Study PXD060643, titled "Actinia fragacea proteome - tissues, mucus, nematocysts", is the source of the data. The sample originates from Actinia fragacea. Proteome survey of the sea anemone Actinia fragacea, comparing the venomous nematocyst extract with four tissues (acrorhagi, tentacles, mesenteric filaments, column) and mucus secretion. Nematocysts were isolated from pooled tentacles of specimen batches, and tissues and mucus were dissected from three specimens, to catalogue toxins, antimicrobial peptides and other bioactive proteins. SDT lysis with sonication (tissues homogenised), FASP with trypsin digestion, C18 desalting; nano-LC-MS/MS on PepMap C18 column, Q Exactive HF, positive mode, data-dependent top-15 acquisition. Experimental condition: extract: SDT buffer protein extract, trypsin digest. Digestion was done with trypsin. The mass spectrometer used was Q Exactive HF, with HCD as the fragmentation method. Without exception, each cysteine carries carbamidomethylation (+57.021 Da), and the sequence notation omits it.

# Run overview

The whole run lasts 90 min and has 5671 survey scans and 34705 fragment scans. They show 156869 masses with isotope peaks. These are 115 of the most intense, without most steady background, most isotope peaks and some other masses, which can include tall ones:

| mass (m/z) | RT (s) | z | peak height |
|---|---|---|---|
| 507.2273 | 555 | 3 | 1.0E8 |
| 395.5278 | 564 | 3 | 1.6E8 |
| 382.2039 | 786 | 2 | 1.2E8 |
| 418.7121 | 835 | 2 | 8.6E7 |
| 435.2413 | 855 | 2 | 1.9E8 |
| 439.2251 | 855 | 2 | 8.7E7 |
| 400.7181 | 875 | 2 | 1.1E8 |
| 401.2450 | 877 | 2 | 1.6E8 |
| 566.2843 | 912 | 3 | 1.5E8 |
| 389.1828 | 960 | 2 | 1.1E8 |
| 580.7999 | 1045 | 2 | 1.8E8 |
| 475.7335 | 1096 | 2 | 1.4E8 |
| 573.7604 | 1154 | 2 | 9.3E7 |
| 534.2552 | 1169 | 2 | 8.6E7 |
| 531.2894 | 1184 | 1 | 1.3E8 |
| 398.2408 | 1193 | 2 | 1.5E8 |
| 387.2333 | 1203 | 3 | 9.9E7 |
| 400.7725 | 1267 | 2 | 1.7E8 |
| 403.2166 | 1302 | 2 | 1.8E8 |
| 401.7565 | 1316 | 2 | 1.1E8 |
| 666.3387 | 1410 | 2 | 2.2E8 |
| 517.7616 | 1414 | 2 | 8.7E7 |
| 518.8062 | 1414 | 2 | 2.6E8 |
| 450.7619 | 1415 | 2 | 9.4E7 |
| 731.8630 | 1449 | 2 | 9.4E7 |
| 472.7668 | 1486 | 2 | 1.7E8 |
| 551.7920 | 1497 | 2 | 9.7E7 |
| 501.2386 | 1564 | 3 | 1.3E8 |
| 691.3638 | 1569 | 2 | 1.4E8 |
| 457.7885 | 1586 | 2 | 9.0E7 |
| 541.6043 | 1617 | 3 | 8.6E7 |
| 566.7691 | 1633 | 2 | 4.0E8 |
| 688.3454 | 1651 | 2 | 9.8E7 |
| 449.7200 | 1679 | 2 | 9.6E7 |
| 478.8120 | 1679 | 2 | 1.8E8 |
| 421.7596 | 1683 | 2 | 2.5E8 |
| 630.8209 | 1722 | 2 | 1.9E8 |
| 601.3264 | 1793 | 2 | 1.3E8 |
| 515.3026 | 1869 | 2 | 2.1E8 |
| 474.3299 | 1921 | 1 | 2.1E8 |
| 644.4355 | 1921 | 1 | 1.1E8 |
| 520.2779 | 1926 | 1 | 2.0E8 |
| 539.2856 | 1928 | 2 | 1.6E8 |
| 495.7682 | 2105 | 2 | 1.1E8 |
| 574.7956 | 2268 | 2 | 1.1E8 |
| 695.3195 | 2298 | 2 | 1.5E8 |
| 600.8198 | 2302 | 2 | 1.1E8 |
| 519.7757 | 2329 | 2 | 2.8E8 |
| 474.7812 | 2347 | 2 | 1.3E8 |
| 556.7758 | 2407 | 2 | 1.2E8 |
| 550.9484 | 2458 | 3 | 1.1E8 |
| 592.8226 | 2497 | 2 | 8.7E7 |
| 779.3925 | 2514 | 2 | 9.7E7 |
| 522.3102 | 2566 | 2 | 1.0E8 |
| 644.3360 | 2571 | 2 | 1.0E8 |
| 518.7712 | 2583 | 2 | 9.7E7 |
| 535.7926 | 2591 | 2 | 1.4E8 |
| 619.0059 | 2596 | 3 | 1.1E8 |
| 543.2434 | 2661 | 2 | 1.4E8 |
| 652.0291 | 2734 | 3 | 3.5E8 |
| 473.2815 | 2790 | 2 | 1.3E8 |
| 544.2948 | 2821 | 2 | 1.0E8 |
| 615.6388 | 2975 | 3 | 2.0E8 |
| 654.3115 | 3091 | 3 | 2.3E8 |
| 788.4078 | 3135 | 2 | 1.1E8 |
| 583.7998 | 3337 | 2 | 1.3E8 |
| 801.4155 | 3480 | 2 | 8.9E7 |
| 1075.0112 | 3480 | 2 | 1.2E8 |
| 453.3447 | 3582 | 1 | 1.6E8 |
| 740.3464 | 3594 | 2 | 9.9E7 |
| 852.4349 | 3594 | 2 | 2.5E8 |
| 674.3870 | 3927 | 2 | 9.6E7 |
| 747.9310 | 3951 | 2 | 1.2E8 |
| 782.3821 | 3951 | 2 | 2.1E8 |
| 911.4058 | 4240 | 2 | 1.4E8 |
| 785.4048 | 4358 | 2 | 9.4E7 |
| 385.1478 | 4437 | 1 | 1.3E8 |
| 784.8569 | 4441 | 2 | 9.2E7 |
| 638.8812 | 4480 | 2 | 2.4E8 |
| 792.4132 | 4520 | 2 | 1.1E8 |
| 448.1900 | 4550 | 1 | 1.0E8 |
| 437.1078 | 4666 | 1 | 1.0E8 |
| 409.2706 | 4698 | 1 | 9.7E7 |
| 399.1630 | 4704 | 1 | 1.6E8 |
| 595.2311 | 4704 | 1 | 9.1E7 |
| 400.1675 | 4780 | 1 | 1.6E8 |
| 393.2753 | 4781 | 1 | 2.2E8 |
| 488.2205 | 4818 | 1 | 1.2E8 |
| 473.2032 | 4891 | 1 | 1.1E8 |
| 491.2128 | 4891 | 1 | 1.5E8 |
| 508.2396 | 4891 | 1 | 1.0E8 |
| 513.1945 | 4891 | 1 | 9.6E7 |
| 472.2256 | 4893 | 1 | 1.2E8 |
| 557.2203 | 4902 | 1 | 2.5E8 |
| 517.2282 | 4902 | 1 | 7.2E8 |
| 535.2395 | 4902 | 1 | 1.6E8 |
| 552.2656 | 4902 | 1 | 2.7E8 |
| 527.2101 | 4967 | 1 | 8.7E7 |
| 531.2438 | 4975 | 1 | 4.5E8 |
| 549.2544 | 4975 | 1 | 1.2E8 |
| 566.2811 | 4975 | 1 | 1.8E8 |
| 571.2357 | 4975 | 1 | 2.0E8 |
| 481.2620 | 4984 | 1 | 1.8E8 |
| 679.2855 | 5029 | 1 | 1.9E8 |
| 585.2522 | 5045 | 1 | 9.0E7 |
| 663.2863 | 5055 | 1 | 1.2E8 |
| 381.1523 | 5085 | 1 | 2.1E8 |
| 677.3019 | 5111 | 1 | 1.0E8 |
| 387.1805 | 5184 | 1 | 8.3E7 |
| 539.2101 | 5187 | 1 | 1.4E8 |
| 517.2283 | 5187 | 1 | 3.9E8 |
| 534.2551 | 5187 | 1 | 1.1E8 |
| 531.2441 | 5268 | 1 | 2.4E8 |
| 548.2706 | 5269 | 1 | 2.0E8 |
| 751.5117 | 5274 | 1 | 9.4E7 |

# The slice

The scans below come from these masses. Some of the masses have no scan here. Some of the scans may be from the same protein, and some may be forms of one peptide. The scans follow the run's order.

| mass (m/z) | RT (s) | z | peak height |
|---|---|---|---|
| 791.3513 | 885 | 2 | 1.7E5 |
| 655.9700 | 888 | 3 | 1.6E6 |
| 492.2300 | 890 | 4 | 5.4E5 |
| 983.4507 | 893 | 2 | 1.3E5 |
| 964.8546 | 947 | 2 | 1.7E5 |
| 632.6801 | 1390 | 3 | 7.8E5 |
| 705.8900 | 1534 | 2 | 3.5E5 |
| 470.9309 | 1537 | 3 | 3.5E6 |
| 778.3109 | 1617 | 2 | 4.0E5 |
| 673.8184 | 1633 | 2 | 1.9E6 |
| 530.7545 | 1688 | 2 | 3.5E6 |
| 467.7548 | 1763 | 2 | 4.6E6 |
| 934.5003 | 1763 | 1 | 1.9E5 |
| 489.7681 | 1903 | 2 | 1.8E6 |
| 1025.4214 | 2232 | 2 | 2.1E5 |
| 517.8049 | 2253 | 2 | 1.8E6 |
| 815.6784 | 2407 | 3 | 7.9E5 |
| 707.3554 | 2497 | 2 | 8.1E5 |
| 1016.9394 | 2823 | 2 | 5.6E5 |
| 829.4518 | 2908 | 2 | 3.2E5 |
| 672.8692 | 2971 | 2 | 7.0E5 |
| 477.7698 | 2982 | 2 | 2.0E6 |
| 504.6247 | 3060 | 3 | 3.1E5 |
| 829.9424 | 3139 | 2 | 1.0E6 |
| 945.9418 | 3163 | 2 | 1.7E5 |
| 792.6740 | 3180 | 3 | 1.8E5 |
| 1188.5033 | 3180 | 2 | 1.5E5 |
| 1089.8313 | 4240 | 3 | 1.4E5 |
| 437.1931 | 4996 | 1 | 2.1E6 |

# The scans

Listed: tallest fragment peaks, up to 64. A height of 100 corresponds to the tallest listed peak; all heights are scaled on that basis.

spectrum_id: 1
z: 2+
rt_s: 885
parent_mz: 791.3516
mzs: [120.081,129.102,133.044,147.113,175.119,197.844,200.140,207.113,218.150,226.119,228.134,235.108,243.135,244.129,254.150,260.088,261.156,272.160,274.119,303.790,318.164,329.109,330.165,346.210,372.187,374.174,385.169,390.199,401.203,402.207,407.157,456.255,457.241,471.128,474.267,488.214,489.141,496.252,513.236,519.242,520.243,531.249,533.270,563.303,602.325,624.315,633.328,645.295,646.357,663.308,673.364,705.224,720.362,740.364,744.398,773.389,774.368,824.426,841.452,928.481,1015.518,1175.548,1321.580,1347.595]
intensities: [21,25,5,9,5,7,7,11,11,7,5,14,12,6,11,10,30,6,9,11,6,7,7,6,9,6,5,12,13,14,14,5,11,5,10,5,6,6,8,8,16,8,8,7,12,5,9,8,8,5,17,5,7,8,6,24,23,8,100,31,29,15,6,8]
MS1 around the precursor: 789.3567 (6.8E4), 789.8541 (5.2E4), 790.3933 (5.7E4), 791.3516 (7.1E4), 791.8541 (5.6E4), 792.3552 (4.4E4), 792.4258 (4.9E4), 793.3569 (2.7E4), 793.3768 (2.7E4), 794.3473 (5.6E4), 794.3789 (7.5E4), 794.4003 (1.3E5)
Peak assignments:
147.113  y1
218.150  y2
346.210  y3
474.267  y4
602.325  y5
673.364  y6
744.398  y7
841.452  y8
928.481  y9
1015.518  y10
1175.548  y11
1347.595  y13
235.108  b2
407.157  b4
129.102  y1-H2O
200.140  y2-H2O
456.255  y4-H2O
457.241  y4-NH3
824.426  y8-NH3
274.119  b3-H2O
207.113  a2
260.088  int. SGD
496.252  int. PAAQQ
624.315  int. PAAQQQ
120.081  Imm-F
133.044  Imm-C(cam)
Peptide: FSGDCSSPAAQQQAK
P(correct): 99%

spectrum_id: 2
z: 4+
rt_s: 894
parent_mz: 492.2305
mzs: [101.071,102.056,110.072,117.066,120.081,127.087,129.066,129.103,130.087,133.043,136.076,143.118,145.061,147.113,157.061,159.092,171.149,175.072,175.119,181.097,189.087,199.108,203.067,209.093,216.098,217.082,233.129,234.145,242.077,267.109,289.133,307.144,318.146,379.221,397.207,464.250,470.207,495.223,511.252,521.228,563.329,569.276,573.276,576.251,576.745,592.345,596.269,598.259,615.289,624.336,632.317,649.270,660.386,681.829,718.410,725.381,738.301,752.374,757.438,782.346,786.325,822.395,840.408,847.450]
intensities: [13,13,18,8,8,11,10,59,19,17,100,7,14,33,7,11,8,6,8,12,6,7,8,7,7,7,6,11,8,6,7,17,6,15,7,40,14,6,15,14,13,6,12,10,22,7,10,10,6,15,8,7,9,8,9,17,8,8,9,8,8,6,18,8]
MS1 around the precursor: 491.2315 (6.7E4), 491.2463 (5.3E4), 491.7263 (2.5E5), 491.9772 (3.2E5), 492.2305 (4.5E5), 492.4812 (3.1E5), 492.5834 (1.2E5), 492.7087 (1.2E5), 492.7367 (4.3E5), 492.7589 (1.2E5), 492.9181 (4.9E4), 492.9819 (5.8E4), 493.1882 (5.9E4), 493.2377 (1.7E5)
Peak assignments:
147.113  y1
464.250  y4
592.345  y5
752.374  y6
521.228  y8++
216.098  b2
632.317  b5
129.103  y1-H2O
130.087  y1-NH3
576.251  y9-H2O++
576.745  y9-NH3++
615.289  b5-NH3
318.146  int. PGY
101.071  Imm-Q
102.056  Imm-E
133.043  Imm-C(cam)
136.076  Imm-Y
Peptide: NTRPYYQCECKPGYK at M+2
P(correct): 98%

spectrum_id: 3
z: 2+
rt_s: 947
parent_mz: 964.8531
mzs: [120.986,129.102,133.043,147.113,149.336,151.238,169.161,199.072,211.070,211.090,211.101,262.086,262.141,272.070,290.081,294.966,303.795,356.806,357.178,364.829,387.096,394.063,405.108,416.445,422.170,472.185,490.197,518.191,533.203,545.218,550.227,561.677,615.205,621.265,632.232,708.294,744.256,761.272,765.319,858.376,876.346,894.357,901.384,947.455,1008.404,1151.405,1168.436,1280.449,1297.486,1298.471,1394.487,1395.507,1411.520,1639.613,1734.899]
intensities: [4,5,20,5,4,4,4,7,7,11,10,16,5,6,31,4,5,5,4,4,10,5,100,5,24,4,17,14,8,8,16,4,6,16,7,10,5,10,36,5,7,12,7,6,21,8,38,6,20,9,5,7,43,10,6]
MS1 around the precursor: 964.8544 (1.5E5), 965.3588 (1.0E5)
Peak assignments:
147.113  y1
262.141  y2
422.170  y3
550.227  y4
621.265  y5
708.294  y6
765.319  y7
894.357  y8
1008.404  y9
1168.436  y10
1297.486  y11
1411.520  y12
1639.613  y14
290.081  b2
405.108  b3
518.191  b4
632.232  b5
761.272  b6
129.102  y1-H2O
533.203  y4-NH3
876.346  y8-H2O
1151.405  y10-NH3
1280.449  y11-NH3
1394.487  y12-NH3
272.070  b2-H2O
387.096  b3-H2O
615.205  b5-NH3
744.256  b6-NH3
133.043  a1
262.086  a2
490.197  a4
357.178  int. INE
Peptide: CEDINECNEGSAQCDK
P(correct): 90%

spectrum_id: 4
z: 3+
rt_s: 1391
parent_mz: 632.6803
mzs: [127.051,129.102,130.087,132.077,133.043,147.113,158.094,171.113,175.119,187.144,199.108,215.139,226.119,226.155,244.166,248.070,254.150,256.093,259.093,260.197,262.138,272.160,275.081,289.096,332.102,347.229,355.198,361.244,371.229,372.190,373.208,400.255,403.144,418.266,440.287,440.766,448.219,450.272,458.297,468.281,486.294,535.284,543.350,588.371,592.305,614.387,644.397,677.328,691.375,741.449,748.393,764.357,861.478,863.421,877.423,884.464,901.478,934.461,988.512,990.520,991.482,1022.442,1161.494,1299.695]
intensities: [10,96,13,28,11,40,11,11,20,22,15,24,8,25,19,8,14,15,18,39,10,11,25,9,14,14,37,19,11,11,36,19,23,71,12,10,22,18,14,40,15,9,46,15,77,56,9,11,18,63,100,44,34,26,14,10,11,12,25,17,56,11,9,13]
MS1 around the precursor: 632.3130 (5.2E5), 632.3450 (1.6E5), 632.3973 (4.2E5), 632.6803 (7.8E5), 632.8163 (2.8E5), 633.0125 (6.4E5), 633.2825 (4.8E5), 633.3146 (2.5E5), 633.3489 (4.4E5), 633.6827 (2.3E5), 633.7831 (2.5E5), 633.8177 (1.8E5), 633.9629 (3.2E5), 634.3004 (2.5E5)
Peak assignments:
147.113  y1
347.229  y3
543.350  y5
644.397  y6
741.449  y7
371.229  y7++
901.478  y8
988.512  y9
1299.695  y12
884.464  y16++
372.190  b3
129.102  y1-H2O
130.087  y1-NH3
215.139  y4-NH3++
226.119  b2-NH3
133.043  Imm-C(cam)
Peptide: KNEPKPTISCPTPVTVK
P(correct): 99%
Looks chimeric with: NCGAVSTQWDK (2+, m/z 633.28): y2 262.138, b2 275.081, b3 332.102, y3 448.219, y5 677.328, y6 764.357, y7 863.421, y8 934.461, y9 991.482

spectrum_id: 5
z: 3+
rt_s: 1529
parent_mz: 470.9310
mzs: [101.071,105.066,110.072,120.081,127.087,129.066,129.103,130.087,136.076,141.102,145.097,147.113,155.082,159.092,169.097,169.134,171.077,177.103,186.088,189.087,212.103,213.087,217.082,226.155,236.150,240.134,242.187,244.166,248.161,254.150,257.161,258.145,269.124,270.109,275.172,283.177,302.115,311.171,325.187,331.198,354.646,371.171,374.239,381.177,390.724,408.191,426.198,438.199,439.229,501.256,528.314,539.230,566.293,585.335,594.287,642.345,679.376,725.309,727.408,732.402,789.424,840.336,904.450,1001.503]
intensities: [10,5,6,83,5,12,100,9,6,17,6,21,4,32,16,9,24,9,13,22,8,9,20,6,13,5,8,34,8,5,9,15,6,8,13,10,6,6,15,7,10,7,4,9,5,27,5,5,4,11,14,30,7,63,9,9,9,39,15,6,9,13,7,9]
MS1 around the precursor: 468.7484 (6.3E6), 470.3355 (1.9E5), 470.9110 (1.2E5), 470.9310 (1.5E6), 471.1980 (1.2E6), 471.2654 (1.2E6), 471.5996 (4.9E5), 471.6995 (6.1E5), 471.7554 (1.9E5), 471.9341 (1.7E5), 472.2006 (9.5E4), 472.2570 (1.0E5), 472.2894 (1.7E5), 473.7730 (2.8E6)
Peak assignments:
147.113  y1
275.172  y2
374.239  y3
236.150  y4++
528.314  y5
585.335  y6
732.402  y7
789.424  y8
904.450  y9
1001.503  y10
501.256  y10++
242.187  b2
679.376  b7
129.103  y1-H2O
130.087  y1-NH3
257.161  y2-H2O
258.145  y2-NH3
212.103  int. GGP
254.150  int. GPV
270.109  int. PDG
311.171  int. GGPV
325.187  int. PVQ
381.177  int. PAPD
438.199  int. PAPDG
101.071  Imm-Q
120.081  Imm-F
Peptide: IKPAPDGFGGPVQK
P(correct): 99%

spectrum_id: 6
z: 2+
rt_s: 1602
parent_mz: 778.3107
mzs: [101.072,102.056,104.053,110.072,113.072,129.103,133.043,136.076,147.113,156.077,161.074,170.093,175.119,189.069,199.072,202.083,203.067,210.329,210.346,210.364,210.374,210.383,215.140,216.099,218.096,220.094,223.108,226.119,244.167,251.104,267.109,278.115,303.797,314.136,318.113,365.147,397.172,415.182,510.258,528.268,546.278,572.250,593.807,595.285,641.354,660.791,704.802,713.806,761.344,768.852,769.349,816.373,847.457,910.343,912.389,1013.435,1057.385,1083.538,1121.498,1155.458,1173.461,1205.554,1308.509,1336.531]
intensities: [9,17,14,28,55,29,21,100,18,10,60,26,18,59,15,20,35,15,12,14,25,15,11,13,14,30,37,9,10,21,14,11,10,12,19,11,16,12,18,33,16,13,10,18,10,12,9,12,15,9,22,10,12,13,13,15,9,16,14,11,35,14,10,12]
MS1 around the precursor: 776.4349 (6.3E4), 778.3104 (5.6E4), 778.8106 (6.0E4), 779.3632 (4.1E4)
Peak assignments: none made
Peptide: none found

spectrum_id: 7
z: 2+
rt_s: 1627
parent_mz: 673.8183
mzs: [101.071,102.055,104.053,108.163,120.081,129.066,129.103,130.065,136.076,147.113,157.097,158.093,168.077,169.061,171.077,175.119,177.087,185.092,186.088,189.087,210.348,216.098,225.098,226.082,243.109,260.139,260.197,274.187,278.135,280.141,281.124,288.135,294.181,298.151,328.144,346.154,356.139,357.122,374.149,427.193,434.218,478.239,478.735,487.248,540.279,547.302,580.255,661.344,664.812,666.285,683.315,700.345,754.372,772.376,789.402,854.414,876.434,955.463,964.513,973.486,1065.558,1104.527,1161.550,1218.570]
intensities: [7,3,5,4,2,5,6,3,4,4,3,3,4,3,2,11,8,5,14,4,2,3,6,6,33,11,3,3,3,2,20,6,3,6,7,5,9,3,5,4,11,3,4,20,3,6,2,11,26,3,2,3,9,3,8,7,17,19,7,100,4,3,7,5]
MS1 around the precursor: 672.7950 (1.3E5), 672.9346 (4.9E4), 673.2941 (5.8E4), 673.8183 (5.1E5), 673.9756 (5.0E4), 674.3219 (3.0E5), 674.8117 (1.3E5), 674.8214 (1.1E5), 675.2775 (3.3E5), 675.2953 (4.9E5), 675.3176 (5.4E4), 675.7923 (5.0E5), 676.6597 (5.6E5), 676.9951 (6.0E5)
Peak assignments:
175.119  y1
274.187  y2
434.218  y3
547.302  y4
661.344  y5
789.402  y6
876.434  y7
973.486  y8
487.248  y8++
1104.527  y9
1161.550  y10
1218.570  y11
186.088  b2
243.109  b3
374.149  b4
772.376  y6-NH3
478.239  y8-H2O++
478.735  y8-NH3++
168.077  b2-H2O
169.061  b2-NH3
225.098  b3-H2O
226.082  b3-NH3
356.139  b4-H2O
357.122  b4-NH3
101.071  a1
158.093  a2
346.154  a4
664.812  precursor-H2O++
157.097  int. PS-CO
185.092  int. PS
216.098  int. SQ
427.193  int. PSQN
540.279  int. PSQNI
104.053  Imm-M
Peptide: QGGMPSQNICVR
P(correct): 99%

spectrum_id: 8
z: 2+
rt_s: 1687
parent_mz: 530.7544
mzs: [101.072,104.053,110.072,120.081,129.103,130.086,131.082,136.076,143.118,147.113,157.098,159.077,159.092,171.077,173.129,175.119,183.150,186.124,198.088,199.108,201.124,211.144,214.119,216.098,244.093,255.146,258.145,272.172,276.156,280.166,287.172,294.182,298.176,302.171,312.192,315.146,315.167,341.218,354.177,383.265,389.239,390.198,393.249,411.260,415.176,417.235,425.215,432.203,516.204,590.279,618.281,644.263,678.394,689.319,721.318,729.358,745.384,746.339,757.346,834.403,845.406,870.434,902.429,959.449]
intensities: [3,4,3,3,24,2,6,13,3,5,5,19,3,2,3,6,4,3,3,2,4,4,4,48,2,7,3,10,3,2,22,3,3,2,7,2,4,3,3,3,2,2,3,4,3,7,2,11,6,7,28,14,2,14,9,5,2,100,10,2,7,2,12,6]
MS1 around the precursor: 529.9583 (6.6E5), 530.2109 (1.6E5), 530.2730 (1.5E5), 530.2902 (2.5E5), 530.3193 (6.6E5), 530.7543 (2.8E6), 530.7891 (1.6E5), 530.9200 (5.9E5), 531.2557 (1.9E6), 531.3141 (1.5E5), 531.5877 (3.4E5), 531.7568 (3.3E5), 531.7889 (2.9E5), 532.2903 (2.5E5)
Peak assignments:
175.119  y1
272.172  y2
432.203  y3
618.281  y4
689.319  y5
746.339  y6
845.406  y7
902.429  y8
959.449  y9
159.077  b2
216.098  b3
315.167  b4
255.146  y2-NH3
415.176  y3-NH3
198.088  b3-H2O
354.177  b5-H2O
425.215  b6-H2O
131.082  a2
287.172  a4
129.103  int. GV-CO
157.098  int. GV
214.119  int. GGV
315.146  int. GAW
159.092  Imm-W
Peptide: TGGVGAWCPR
P(correct): 99%

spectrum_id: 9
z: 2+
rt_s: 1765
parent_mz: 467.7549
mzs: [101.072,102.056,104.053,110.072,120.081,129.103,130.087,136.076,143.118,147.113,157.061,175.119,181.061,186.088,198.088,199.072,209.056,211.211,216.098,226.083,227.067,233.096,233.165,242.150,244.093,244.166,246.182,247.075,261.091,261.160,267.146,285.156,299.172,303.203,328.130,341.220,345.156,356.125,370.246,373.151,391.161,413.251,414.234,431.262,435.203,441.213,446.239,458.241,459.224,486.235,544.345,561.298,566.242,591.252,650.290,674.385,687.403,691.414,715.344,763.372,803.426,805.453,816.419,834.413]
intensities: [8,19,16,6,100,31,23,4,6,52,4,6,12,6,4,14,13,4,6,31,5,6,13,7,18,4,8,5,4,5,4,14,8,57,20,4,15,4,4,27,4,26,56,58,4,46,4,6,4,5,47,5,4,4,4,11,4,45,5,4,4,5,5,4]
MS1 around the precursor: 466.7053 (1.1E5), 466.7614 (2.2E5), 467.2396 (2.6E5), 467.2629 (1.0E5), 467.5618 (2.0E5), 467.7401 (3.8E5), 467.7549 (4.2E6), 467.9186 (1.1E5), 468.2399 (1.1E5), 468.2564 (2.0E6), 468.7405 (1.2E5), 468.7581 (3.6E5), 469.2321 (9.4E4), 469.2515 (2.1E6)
Peak assignments:
147.113  y1
246.182  y2
303.203  y3
431.262  y4
544.345  y5
691.414  y6
805.453  y7
244.093  b2
391.161  b3
129.103  y1-H2O
130.087  y1-NH3
413.251  y4-H2O
414.234  y4-NH3
674.385  y6-NH3
226.083  b2-H2O
227.067  b2-NH3
373.151  b3-H2O
486.235  b4-H2O
102.056  a1
216.098  a2
186.088  int. QG
233.165  int. FI-CO
242.150  int. IQ
261.160  int. FI
285.156  int. QGV
299.172  int. IQG
446.239  int. FIQG
101.072  Imm-Q
120.081  Imm-F
Peptide: ENFIQGVK
P(correct): 99%

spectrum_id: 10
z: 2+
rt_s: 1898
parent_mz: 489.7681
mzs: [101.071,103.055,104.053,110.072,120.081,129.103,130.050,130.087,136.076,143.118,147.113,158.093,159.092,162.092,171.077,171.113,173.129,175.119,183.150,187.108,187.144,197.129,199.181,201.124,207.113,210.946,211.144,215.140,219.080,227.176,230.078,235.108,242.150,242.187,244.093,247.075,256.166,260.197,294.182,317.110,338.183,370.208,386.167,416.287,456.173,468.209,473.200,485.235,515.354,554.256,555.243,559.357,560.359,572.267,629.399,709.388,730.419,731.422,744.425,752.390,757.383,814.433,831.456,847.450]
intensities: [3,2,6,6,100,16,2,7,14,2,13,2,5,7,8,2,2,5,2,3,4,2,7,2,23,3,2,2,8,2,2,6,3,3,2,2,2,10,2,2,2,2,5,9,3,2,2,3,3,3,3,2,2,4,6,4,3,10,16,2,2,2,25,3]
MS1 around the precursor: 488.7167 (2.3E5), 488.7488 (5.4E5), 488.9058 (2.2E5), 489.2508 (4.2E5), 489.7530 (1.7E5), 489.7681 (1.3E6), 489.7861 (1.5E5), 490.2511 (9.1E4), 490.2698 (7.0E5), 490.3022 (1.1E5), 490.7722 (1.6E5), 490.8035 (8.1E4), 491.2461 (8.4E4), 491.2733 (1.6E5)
Peak assignments:
147.113  y1
260.197  y2
416.287  y4
515.354  y5
629.399  y6
744.425  y7
831.456  y8
235.108  b2
129.103  y1-H2O
130.087  y1-NH3
242.187  y2-H2O
814.433  y8-NH3
207.113  a2
230.078  int. DN
256.166  int. VGV
317.110  int. SDN
370.208  int. NVGV
386.167  int. DNVG
120.081  Imm-F
Peptide: FSDNVGVIK
P(correct): 99%

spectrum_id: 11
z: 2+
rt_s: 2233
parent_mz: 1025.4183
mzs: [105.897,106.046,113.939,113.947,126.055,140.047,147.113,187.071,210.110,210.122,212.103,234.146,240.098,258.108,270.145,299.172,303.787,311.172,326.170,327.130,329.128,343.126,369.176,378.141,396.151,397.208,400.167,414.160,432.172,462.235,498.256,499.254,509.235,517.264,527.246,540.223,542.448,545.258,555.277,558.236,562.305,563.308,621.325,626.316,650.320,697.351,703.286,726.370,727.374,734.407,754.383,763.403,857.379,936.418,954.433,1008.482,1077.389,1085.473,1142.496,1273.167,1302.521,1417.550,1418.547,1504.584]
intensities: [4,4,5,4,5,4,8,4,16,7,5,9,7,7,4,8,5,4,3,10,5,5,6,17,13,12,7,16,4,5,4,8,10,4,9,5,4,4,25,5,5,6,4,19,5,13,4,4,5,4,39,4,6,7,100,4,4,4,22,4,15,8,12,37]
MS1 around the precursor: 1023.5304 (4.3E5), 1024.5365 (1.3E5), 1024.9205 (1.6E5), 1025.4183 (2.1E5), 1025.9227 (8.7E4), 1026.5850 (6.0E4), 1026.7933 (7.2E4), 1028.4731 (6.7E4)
Peak assignments:
147.113  y1
234.146  y2
397.208  y3
498.256  y4
555.277  y5
626.316  y6
697.351  y7
857.379  y8
954.433  y9
1085.473  y10
1142.496  y11
1302.521  y12
1417.550  y13
1504.584  y14
187.071  b2
258.108  b3
432.172  b5
545.258  b6
936.418  y9-H2O
240.098  b3-H2O
327.130  b4-H2O
414.160  b5-H2O
527.246  b6-H2O
1077.389  b11-H2O
517.264  a6
329.128  int. PCA
400.167  int. PCAA
558.236  int. PCAAGT
1418.547  y13 isotope
Peptide: EGASSISDCGMPCAAGTYSK at M+1
P(correct): 90%

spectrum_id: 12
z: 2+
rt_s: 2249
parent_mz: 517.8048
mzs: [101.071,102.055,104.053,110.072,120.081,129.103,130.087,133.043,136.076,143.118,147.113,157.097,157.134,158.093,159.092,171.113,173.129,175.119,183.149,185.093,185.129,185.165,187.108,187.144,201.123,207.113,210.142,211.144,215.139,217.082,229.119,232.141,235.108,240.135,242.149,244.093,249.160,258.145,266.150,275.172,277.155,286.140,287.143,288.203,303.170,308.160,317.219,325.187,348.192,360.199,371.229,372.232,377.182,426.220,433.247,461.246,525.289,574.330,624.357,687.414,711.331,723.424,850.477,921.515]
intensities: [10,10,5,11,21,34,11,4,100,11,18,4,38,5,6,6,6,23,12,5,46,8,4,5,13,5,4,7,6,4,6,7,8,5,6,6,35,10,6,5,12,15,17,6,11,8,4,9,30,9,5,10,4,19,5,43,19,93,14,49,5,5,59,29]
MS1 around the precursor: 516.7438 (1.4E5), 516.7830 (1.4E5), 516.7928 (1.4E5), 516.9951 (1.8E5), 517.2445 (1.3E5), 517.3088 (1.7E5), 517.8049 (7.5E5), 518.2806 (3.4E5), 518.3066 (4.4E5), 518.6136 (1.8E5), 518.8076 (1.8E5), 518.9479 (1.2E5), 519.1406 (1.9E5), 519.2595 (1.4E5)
Peak assignments:
175.119  y1
232.141  y2
360.199  y3
461.246  y4
574.330  y5
687.414  y6
850.477  y7
921.515  y8
185.129  b2
348.192  b3
158.093  y1-NH3
157.134  a2
187.144  int. LT-CO
207.113  int. AY-CO
215.139  int. LT
235.108  int. AY
249.160  int. YI-CO
277.155  int. YI
101.071  Imm-Q
136.076  Imm-Y
Peptide: IAYILTQGR
P(correct): 99%

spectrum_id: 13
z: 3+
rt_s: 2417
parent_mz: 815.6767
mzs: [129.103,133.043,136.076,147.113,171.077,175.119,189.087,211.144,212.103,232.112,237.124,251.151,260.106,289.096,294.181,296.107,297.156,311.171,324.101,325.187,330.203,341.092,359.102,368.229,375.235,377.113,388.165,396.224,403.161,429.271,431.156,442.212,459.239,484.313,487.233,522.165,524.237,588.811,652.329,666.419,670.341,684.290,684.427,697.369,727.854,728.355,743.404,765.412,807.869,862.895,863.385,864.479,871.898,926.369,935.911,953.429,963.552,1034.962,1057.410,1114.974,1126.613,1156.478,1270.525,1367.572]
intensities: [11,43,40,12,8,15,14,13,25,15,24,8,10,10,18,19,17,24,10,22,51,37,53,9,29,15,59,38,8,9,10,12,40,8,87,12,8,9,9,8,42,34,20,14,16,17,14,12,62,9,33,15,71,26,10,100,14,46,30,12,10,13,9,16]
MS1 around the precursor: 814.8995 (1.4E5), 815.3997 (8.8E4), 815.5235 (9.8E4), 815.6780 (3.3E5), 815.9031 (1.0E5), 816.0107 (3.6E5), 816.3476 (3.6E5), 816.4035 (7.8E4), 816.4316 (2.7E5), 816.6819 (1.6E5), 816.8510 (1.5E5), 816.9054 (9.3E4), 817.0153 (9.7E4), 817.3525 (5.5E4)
Peak assignments:
175.119  y1
375.235  y3
743.404  y7
588.811  y10++
670.341  y11++
727.854  y12++
807.869  y13++
871.898  y14++
953.429  y15++
1034.962  y16++
1114.974  y17++
377.113  b3
237.124  y4-NH3++
862.895  y14-H2O++
863.385  y14-NH3++
359.102  b3-H2O
522.165  b4-H2O
189.087  a2
289.096  int. QC
296.107  int. CY-CO
324.101  int. CY
133.043  Imm-C(cam)
136.076  Imm-Y
728.355  y12++ isotope
Peptide: ESCYYQCDYNYRPVGDVTR
P(correct): 90%

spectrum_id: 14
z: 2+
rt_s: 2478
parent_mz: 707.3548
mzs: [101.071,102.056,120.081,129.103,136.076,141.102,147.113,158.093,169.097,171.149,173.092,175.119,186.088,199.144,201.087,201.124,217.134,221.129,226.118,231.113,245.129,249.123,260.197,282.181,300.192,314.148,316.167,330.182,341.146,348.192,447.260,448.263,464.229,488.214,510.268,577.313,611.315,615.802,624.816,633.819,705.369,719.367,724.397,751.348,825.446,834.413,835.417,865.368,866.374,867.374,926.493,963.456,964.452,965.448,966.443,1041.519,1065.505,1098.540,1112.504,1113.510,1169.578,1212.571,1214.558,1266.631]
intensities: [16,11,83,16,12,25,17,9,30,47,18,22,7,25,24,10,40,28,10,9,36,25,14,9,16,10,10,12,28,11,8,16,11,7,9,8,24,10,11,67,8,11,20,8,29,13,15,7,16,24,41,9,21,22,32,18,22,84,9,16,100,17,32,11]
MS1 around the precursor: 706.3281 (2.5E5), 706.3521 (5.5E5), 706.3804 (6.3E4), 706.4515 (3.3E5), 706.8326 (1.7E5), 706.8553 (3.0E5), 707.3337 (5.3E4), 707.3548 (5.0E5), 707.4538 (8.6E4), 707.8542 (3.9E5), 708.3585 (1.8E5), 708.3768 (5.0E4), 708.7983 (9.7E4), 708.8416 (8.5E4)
Peak assignments:
175.119  y1
510.268  y4
611.315  y5
724.397  y6
825.446  y7
926.493  y8
1041.519  y9
1098.540  y10
1169.578  y11
1266.631  y12
633.819  y12++
245.129  b2
316.167  b3
488.214  b5
158.093  y1-NH3
624.816  y12-H2O++
217.134  a2
141.102  int. PA-CO
169.097  int. PA
173.092  int. TA
226.118  int. PAG
341.146  int. PAGD
120.081  Imm-F
136.076  Imm-Y
Peptide: FPAGDTTLTYTAR
P(correct): 99%

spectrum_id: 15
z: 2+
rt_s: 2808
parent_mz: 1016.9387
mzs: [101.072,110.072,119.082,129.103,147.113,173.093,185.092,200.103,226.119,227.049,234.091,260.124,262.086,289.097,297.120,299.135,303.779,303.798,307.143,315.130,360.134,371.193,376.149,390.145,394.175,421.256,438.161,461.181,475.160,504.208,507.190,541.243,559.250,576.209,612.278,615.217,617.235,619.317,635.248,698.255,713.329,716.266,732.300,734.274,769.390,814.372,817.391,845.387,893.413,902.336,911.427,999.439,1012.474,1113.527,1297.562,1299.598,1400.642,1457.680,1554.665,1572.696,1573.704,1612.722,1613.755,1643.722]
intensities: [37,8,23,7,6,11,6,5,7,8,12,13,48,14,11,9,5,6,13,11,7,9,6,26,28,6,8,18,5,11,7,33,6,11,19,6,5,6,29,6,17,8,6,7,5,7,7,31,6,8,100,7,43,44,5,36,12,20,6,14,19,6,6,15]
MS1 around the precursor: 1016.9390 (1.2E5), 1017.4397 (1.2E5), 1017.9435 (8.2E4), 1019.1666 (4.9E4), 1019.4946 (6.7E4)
Peak assignments:
147.113  y1
307.143  y2
394.175  y3
541.243  y4
612.278  y5
713.329  y6
814.372  y7
911.427  y8
1012.474  y9
1113.527  y10
1299.598  y11
1400.642  y12
1457.680  y13
1572.696  y14
1643.722  y15
262.086  b2
390.145  b3
461.181  b4
576.209  b5
734.274  b7
129.103  y1-H2O
893.413  y8-H2O
1554.665  y14-H2O
615.217  b6-H2O
716.266  b7-H2O
902.336  b8-H2O
234.091  a2
173.093  int. TA
200.103  int. QA
289.097  int. CQ
315.130  int. QAD
360.134  int. CQA
371.193  int. PTTA
475.160  int. CQAD
101.072  Imm-Q
1573.704  y14 isotope
Peptide: TCQADGTWTTPTTAFSCK
P(correct): 99%

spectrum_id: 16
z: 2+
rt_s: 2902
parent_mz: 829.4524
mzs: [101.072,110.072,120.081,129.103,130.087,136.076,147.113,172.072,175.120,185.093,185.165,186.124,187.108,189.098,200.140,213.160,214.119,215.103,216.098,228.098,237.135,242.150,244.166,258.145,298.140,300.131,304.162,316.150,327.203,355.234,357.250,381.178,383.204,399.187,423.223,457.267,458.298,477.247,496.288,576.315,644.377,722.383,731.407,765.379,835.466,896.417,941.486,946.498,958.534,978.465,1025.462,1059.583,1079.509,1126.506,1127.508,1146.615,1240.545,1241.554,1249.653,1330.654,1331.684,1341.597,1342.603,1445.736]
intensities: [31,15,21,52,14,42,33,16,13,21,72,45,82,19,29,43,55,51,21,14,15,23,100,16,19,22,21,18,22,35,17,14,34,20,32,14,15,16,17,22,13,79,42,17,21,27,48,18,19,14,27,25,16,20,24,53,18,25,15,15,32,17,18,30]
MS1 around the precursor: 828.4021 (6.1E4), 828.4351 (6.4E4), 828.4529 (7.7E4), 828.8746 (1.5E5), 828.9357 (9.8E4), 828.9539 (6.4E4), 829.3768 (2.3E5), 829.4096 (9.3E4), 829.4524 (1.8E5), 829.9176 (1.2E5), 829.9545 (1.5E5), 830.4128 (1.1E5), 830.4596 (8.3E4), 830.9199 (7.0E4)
Peak assignments:
147.113  y1
244.166  y2
357.250  y3
458.298  y4
644.377  y5
731.407  y6
958.534  y8
1059.583  y9
1146.615  y10
1331.684  y12
1445.736  y13
213.160  b2
327.203  b3
129.103  y1-H2O
130.087  y1-NH3
185.165  a2
300.131  int. NGQ
101.072  Imm-Q
Peptide: IVNGQSTQVSWTLPK
P(correct): 99%

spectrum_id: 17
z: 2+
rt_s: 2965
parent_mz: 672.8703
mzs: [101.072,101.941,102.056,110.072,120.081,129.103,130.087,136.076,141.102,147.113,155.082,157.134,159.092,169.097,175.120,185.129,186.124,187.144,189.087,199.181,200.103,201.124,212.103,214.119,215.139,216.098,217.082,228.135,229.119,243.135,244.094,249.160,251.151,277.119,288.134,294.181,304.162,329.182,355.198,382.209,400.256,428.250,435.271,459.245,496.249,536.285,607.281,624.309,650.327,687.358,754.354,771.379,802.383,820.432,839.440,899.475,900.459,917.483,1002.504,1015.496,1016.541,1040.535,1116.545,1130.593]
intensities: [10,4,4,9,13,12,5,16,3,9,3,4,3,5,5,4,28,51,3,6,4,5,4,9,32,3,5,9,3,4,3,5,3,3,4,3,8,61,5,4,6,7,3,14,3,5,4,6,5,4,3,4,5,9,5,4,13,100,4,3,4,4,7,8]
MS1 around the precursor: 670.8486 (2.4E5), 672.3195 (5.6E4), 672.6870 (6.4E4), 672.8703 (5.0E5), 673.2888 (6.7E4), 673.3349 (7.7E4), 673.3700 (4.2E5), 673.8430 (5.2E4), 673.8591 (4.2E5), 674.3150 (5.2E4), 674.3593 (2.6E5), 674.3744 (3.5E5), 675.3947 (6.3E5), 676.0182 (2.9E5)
Peak assignments:
147.113  y1
294.181  y2
536.285  y4
650.327  y5
382.209  y6++
820.432  y7
917.483  y8
459.245  y8++
1130.593  y10
215.139  b2
329.182  b3
428.250  b4
129.103  y1-H2O
130.087  y1-NH3
900.459  y8-NH3
187.144  a2
400.256  a4
155.082  int. PG
186.124  int. NV-CO
214.119  int. NV
228.135  int. IN
496.249  int. PGLNN
624.309  int. PGLNNQ
101.072  Imm-Q
120.081  Imm-F
Peptide: TINVPGLNNQFK
P(correct): 99%

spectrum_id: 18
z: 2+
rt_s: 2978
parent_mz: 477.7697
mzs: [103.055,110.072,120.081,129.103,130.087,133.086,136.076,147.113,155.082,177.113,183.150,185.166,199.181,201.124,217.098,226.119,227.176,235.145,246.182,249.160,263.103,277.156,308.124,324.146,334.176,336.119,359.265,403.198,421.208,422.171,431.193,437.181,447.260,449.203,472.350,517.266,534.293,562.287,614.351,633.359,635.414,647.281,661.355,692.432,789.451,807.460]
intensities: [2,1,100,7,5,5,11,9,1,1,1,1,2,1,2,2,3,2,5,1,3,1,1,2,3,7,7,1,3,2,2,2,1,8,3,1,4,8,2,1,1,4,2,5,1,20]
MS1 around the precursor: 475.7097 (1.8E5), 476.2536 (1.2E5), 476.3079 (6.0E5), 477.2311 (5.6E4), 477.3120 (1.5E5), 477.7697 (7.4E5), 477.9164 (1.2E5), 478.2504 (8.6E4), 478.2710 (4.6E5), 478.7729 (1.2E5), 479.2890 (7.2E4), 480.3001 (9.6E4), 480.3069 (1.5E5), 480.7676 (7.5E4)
Peak assignments:
147.113  y1
246.182  y2
359.265  y3
807.460  y7
129.103  y1-H2O
130.087  y1-NH3
789.451  y7-H2O
249.160  int. YL-CO
277.156  int. YL
334.176  int. GYL
449.203  int. GYLD
120.081  Imm-F
136.076  Imm-Y
Peptide: FGYLDIVK
P(correct): 35%
Not ruled out: AVYDFVIK (15%); another sequence or form (50%)

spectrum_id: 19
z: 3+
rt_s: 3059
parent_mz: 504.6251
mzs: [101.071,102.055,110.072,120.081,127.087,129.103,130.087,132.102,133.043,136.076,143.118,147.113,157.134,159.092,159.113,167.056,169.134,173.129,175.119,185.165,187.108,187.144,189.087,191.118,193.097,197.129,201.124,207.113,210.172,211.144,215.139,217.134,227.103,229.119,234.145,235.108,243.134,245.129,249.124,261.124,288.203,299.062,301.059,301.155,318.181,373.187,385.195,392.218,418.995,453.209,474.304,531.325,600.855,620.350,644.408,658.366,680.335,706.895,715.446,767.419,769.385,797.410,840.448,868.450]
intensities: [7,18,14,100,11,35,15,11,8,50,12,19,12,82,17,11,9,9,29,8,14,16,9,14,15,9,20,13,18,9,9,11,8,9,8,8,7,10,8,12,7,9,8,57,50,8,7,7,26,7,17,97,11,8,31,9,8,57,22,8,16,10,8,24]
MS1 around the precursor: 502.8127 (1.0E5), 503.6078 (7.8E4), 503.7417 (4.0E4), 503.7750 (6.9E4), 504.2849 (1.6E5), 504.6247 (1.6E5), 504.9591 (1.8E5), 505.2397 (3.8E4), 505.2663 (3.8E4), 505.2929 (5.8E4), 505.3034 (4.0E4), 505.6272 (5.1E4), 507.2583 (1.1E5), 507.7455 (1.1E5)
Peak assignments:
175.119  y1
288.203  y2
474.304  y4
531.325  y5
644.408  y6
715.446  y7
600.855  y11++
658.366  y12++
706.895  y13++
197.129  b2
797.410  b7
868.450  b8
169.134  a2
Peptide: VPN[Deamidated]RDLTALGSVLR
P(correct): 98%

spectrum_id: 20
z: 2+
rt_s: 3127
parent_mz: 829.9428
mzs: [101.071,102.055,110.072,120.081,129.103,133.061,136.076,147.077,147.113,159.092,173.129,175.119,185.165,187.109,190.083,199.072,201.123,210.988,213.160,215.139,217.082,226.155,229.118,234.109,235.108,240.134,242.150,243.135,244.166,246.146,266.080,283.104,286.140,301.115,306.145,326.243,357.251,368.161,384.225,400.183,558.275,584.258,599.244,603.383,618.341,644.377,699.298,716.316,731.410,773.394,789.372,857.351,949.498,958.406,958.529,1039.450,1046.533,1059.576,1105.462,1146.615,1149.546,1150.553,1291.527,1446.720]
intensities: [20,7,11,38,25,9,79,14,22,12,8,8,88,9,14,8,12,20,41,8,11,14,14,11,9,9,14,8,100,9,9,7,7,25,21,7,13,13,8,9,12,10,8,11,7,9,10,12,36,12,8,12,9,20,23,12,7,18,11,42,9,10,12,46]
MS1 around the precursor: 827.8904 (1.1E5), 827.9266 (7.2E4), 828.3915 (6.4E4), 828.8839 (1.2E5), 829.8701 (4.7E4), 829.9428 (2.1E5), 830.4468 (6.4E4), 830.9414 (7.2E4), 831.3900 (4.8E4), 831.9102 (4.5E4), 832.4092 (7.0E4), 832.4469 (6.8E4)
Relative to scan 16, this peptide measures about 0.98 Da heavier. Recurring here: that scan's y1, y2, y3, y5, y6, y8, y9 and y10. Shifted by that mass: scan 16's y13 to 1446.720.
Peak assignments:
147.113  y1
244.166  y2
357.251  y3
644.377  y5
731.410  y6
958.529  y8
1059.576  y9
1146.615  y10
1446.720  y13
773.394  y14++
213.160  b2
129.103  y1-H2O
226.155  y2-H2O
185.165  a2
187.109  int. VS
215.139  int. TL
301.115  int. N[Deamidated]GQ
400.183  int. VN[Deamidated]GQ
101.071  Imm-Q
159.092  Imm-W
Peptide: IVN[Deamidated]GQSTQVSWTLPK
P(correct): 80%
Not ruled out: IVNGQ[Deamidated]STQVSWTLPK (15%)

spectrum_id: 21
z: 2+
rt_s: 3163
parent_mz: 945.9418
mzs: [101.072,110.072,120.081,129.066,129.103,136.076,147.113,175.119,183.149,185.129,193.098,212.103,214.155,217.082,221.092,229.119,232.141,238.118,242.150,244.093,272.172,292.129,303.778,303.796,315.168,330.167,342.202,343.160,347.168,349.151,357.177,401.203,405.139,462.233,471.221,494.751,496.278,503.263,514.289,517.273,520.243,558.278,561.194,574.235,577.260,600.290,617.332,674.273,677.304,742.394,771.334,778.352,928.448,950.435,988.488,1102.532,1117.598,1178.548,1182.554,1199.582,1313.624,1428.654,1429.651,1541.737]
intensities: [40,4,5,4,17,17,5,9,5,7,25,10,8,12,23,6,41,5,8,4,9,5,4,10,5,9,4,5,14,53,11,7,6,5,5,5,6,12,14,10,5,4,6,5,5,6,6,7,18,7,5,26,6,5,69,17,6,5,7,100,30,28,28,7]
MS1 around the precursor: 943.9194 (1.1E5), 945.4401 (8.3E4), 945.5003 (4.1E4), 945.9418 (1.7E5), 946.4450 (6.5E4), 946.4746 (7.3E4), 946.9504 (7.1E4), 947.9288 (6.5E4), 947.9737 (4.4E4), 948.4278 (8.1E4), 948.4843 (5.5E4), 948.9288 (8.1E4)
Peak assignments:
175.119  y1
232.141  y2
347.168  y3
517.273  y5
677.304  y6
778.352  y7
988.488  y9
494.751  y9++
1102.532  y10
1199.582  y11
600.290  y11++
1313.624  y12
1428.654  y13
1541.737  y14
221.092  b2
349.151  b3
462.233  b4
577.260  b5
1182.554  y11-NH3
674.273  b6-NH3
771.334  b7-NH3
193.098  a2
212.103  int. NP
214.155  int. QI-CO
229.119  int. ID
242.150  int. QI
292.129  int. YQ
343.160  int. IDN
357.177  int. QID
471.221  int. QIDN
520.243  int. YQID
101.072  Imm-Q
136.076  Imm-Y
1429.651  y13 isotope
Peptide: GYQIDNPNPLTCGIDGR at M+1
P(correct): 90%

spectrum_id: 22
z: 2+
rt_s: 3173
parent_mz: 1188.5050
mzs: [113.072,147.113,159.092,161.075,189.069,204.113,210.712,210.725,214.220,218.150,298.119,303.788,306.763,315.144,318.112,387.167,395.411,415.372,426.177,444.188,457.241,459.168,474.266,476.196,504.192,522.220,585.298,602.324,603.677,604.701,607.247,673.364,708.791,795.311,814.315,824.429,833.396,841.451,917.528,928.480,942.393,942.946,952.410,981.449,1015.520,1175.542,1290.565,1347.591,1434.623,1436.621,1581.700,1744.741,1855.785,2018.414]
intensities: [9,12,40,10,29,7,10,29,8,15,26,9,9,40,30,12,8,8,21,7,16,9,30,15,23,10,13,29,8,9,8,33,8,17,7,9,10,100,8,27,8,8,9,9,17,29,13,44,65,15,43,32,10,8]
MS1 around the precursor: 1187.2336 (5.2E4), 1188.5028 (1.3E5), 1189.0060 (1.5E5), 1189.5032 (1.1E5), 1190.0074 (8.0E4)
Compared with scan 1, the neutral mass is about 794.31 Da heavier. The peaks in common include that scan's y4, y5, y6, y8, y9, y10, y11 and y13.
Peak assignments:
147.113  y1
218.150  y2
474.266  y4
602.324  y5
673.364  y6
841.451  y8
928.480  y9
1015.520  y10
1175.542  y11
1290.565  y12
1347.591  y13
1434.623  y14
1581.700  y15
1744.741  y16
189.069  b2
318.112  b3
504.192  b4
795.311  b6
942.393  b7
457.241  y4-NH3
585.298  y5-NH3
824.429  y8-NH3
1855.785  y17-NH3
161.075  a2
476.196  a4
315.144  int. WQ
426.177  int. EWQ-H2O
444.188  int. EWQ
607.247  int. EWQY
159.092  Imm-W
Peptide: GMEWQYFSGDCSSPAAQQQAK
P(correct): 99%

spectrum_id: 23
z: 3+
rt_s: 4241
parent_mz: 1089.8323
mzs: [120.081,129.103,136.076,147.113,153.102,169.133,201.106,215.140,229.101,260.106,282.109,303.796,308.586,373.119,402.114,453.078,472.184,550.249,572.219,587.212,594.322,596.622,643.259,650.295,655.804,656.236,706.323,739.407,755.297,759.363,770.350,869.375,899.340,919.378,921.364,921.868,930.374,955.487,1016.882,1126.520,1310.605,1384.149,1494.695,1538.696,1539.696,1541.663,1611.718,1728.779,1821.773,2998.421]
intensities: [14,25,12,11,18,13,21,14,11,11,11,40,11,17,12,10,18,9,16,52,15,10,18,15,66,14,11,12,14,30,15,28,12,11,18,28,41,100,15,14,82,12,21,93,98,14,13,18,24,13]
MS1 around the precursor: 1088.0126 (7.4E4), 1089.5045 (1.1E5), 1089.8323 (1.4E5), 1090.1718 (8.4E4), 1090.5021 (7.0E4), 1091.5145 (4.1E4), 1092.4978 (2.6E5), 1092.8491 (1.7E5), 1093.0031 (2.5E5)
Peak assignments:
147.113  y1
594.322  y5
869.375  y7
1126.520  y10
1310.605  y12
655.804  y12++
1538.696  y14
759.363  b6
955.487  b8
129.103  y1-H2O
1611.718  b14-NH3
373.119  int. PDC
472.184  int. VPDC
587.212  int. PDCVD
136.076  Imm-Y
1539.696  y14 isotope
Peptide: DTLKWDPVPDCVDSVPMPSSGICDQGYVK at M+2
P(correct): 90%

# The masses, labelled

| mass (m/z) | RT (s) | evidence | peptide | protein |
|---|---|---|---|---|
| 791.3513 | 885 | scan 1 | FSGDCSSPAAQQQAK | Sushi, von Willebrand factor type A, EGF and pentraxin domain-containing protein 1-like (A0A6P8HQJ9) |
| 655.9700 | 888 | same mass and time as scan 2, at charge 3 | NTRPYYQCECKPGYK at M+2 | Sushi, von Willebrand factor type A, EGF and pentraxin domain-containing protein 1-like (A0A6P8HQJ9) |
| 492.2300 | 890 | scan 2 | NTRPYYQCECKPGYK at M+2 | Sushi, von Willebrand factor type A, EGF and pentraxin domain-containing protein 1-like (A0A6P8HQJ9) |
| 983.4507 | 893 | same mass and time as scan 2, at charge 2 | NTRPYYQCECKPGYK at M+2 | Sushi, von Willebrand factor type A, EGF and pentraxin domain-containing protein 1-like (A0A6P8HQJ9) |
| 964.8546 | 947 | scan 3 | CEDINECNEGSAQCDK | Sushi, von Willebrand factor type A, EGF and pentraxin domain-containing protein 1-like (A0A6P8HQJ9) |
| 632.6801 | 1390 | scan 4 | KNEPKPTISCPTPVTVK | Sushi, von Willebrand factor type A, EGF and pentraxin domain-containing protein 1-like (A0A6P8HQJ9) |
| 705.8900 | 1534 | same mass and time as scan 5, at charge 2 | IKPAPDGFGGPVQK | Sushi, von Willebrand factor type A, EGF and pentraxin domain-containing protein 1-like (A0A6P8HQJ9) |
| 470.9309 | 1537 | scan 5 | IKPAPDGFGGPVQK | Sushi, von Willebrand factor type A, EGF and pentraxin domain-containing protein 1-like (A0A6P8HQJ9) |
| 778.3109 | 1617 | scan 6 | no label | - |
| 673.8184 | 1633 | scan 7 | QGGMPSQNICVR | Sushi, von Willebrand factor type A, EGF and pentraxin domain-containing protein 1-like (A0A6P8HQJ9) |
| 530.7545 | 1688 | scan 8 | TGGVGAWCPR | Sushi, von Willebrand factor type A, EGF and pentraxin domain-containing protein 1-like (A0A6P8HQJ9) |
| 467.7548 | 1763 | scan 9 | ENFIQGVK | Sushi, von Willebrand factor type A, EGF and pentraxin domain-containing protein 1-like (A0A6P8HQJ9) |
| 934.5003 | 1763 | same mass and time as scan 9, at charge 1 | ENFIQGVK | Sushi, von Willebrand factor type A, EGF and pentraxin domain-containing protein 1-like (A0A6P8HQJ9) |
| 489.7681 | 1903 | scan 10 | FSDNVGVIK | Sushi, von Willebrand factor type A, EGF and pentraxin domain-containing protein 1-like (A0A6P8HQJ9) |
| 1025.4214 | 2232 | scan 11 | EGASSISDCGMPCAAGTYSK at M+1 | Sushi, von Willebrand factor type A, EGF and pentraxin domain-containing protein 1-like (A0A6P8HQJ9) |
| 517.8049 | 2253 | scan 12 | IAYILTQGR | Sushi, von Willebrand factor type A, EGF and pentraxin domain-containing protein 1-like (A0A6P8HQJ9) |
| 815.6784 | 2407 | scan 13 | ESCYYQCDYNYRPVGDVTR | Sushi, von Willebrand factor type A, EGF and pentraxin domain-containing protein 1-like (A0A6P8HQJ9) |
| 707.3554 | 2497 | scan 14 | FPAGDTTLTYTAR | Sushi, von Willebrand factor type A, EGF and pentraxin domain-containing protein 1-like (A0A6P8HQJ9) |
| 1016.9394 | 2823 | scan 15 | TCQADGTWTTPTTAFSCK | Sushi, von Willebrand factor type A, EGF and pentraxin domain-containing protein 1-like (A0A6P8HQJ9) |
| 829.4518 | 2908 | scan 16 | IVNGQSTQVSWTLPK | Sushi, von Willebrand factor type A, EGF and pentraxin domain-containing protein 1-like (A0A6P8HQJ9) |
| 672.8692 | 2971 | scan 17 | TINVPGLNNQFK | Sushi, von Willebrand factor type A, EGF and pentraxin domain-containing protein 1-like (A0A6P8HQJ9) |
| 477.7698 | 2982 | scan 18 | FGYLDIVK (only a guess) | - |
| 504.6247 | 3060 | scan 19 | VPN[Deamidated]RDLTALGSVLR | Sushi, von Willebrand factor type A, EGF and pentraxin domain-containing protein 1-like (A0A6P8HQJ9) |
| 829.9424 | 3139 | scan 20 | IVN[Deamidated]GQSTQVSWTLPK (site uncertain) | Sushi, von Willebrand factor type A, EGF and pentraxin domain-containing protein 1-like (A0A6P8HQJ9) |
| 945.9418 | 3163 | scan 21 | GYQIDNPNPLTCGIDGR at M+1 | Sushi, von Willebrand factor type A, EGF and pentraxin domain-containing protein 1-like (A0A6P8HQJ9) |
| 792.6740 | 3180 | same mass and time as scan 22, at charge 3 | GMEWQYFSGDCSSPAAQQQAK | Sushi, von Willebrand factor type A, EGF and pentraxin domain-containing protein 1-like (A0A6P8HQJ9) |
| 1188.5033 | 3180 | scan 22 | GMEWQYFSGDCSSPAAQQQAK | Sushi, von Willebrand factor type A, EGF and pentraxin domain-containing protein 1-like (A0A6P8HQJ9) |
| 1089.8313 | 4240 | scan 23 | DTLKWDPVPDCVDSVPMPSSGICDQGYVK at M+2 | Sushi, von Willebrand factor type A, EGF and pentraxin domain-containing protein 1-like (A0A6P8HQJ9) |
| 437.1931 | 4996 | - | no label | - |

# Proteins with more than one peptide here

- Scans 1, 2, 3, 4, 5, 7, 8, 9, 10, 11, 12, 13, 14, 15, 16, 17, 19, 20, 21, 22 and 23: 20 peptides of Sushi, von Willebrand factor type A, EGF and pentraxin domain-containing protein 1-like (LOC116291852, A0A6P8HQJ9, Actinia tenebrosa). These scans cover residues 61-70, 88-96, 473-488, 495-509, 614-667, 704-716, 749-772, 859-899, 1042-1055, 1606-1622, 1884-1912, 1993-2004, 2130-2149 and 2951-2964 of its 3515 residues.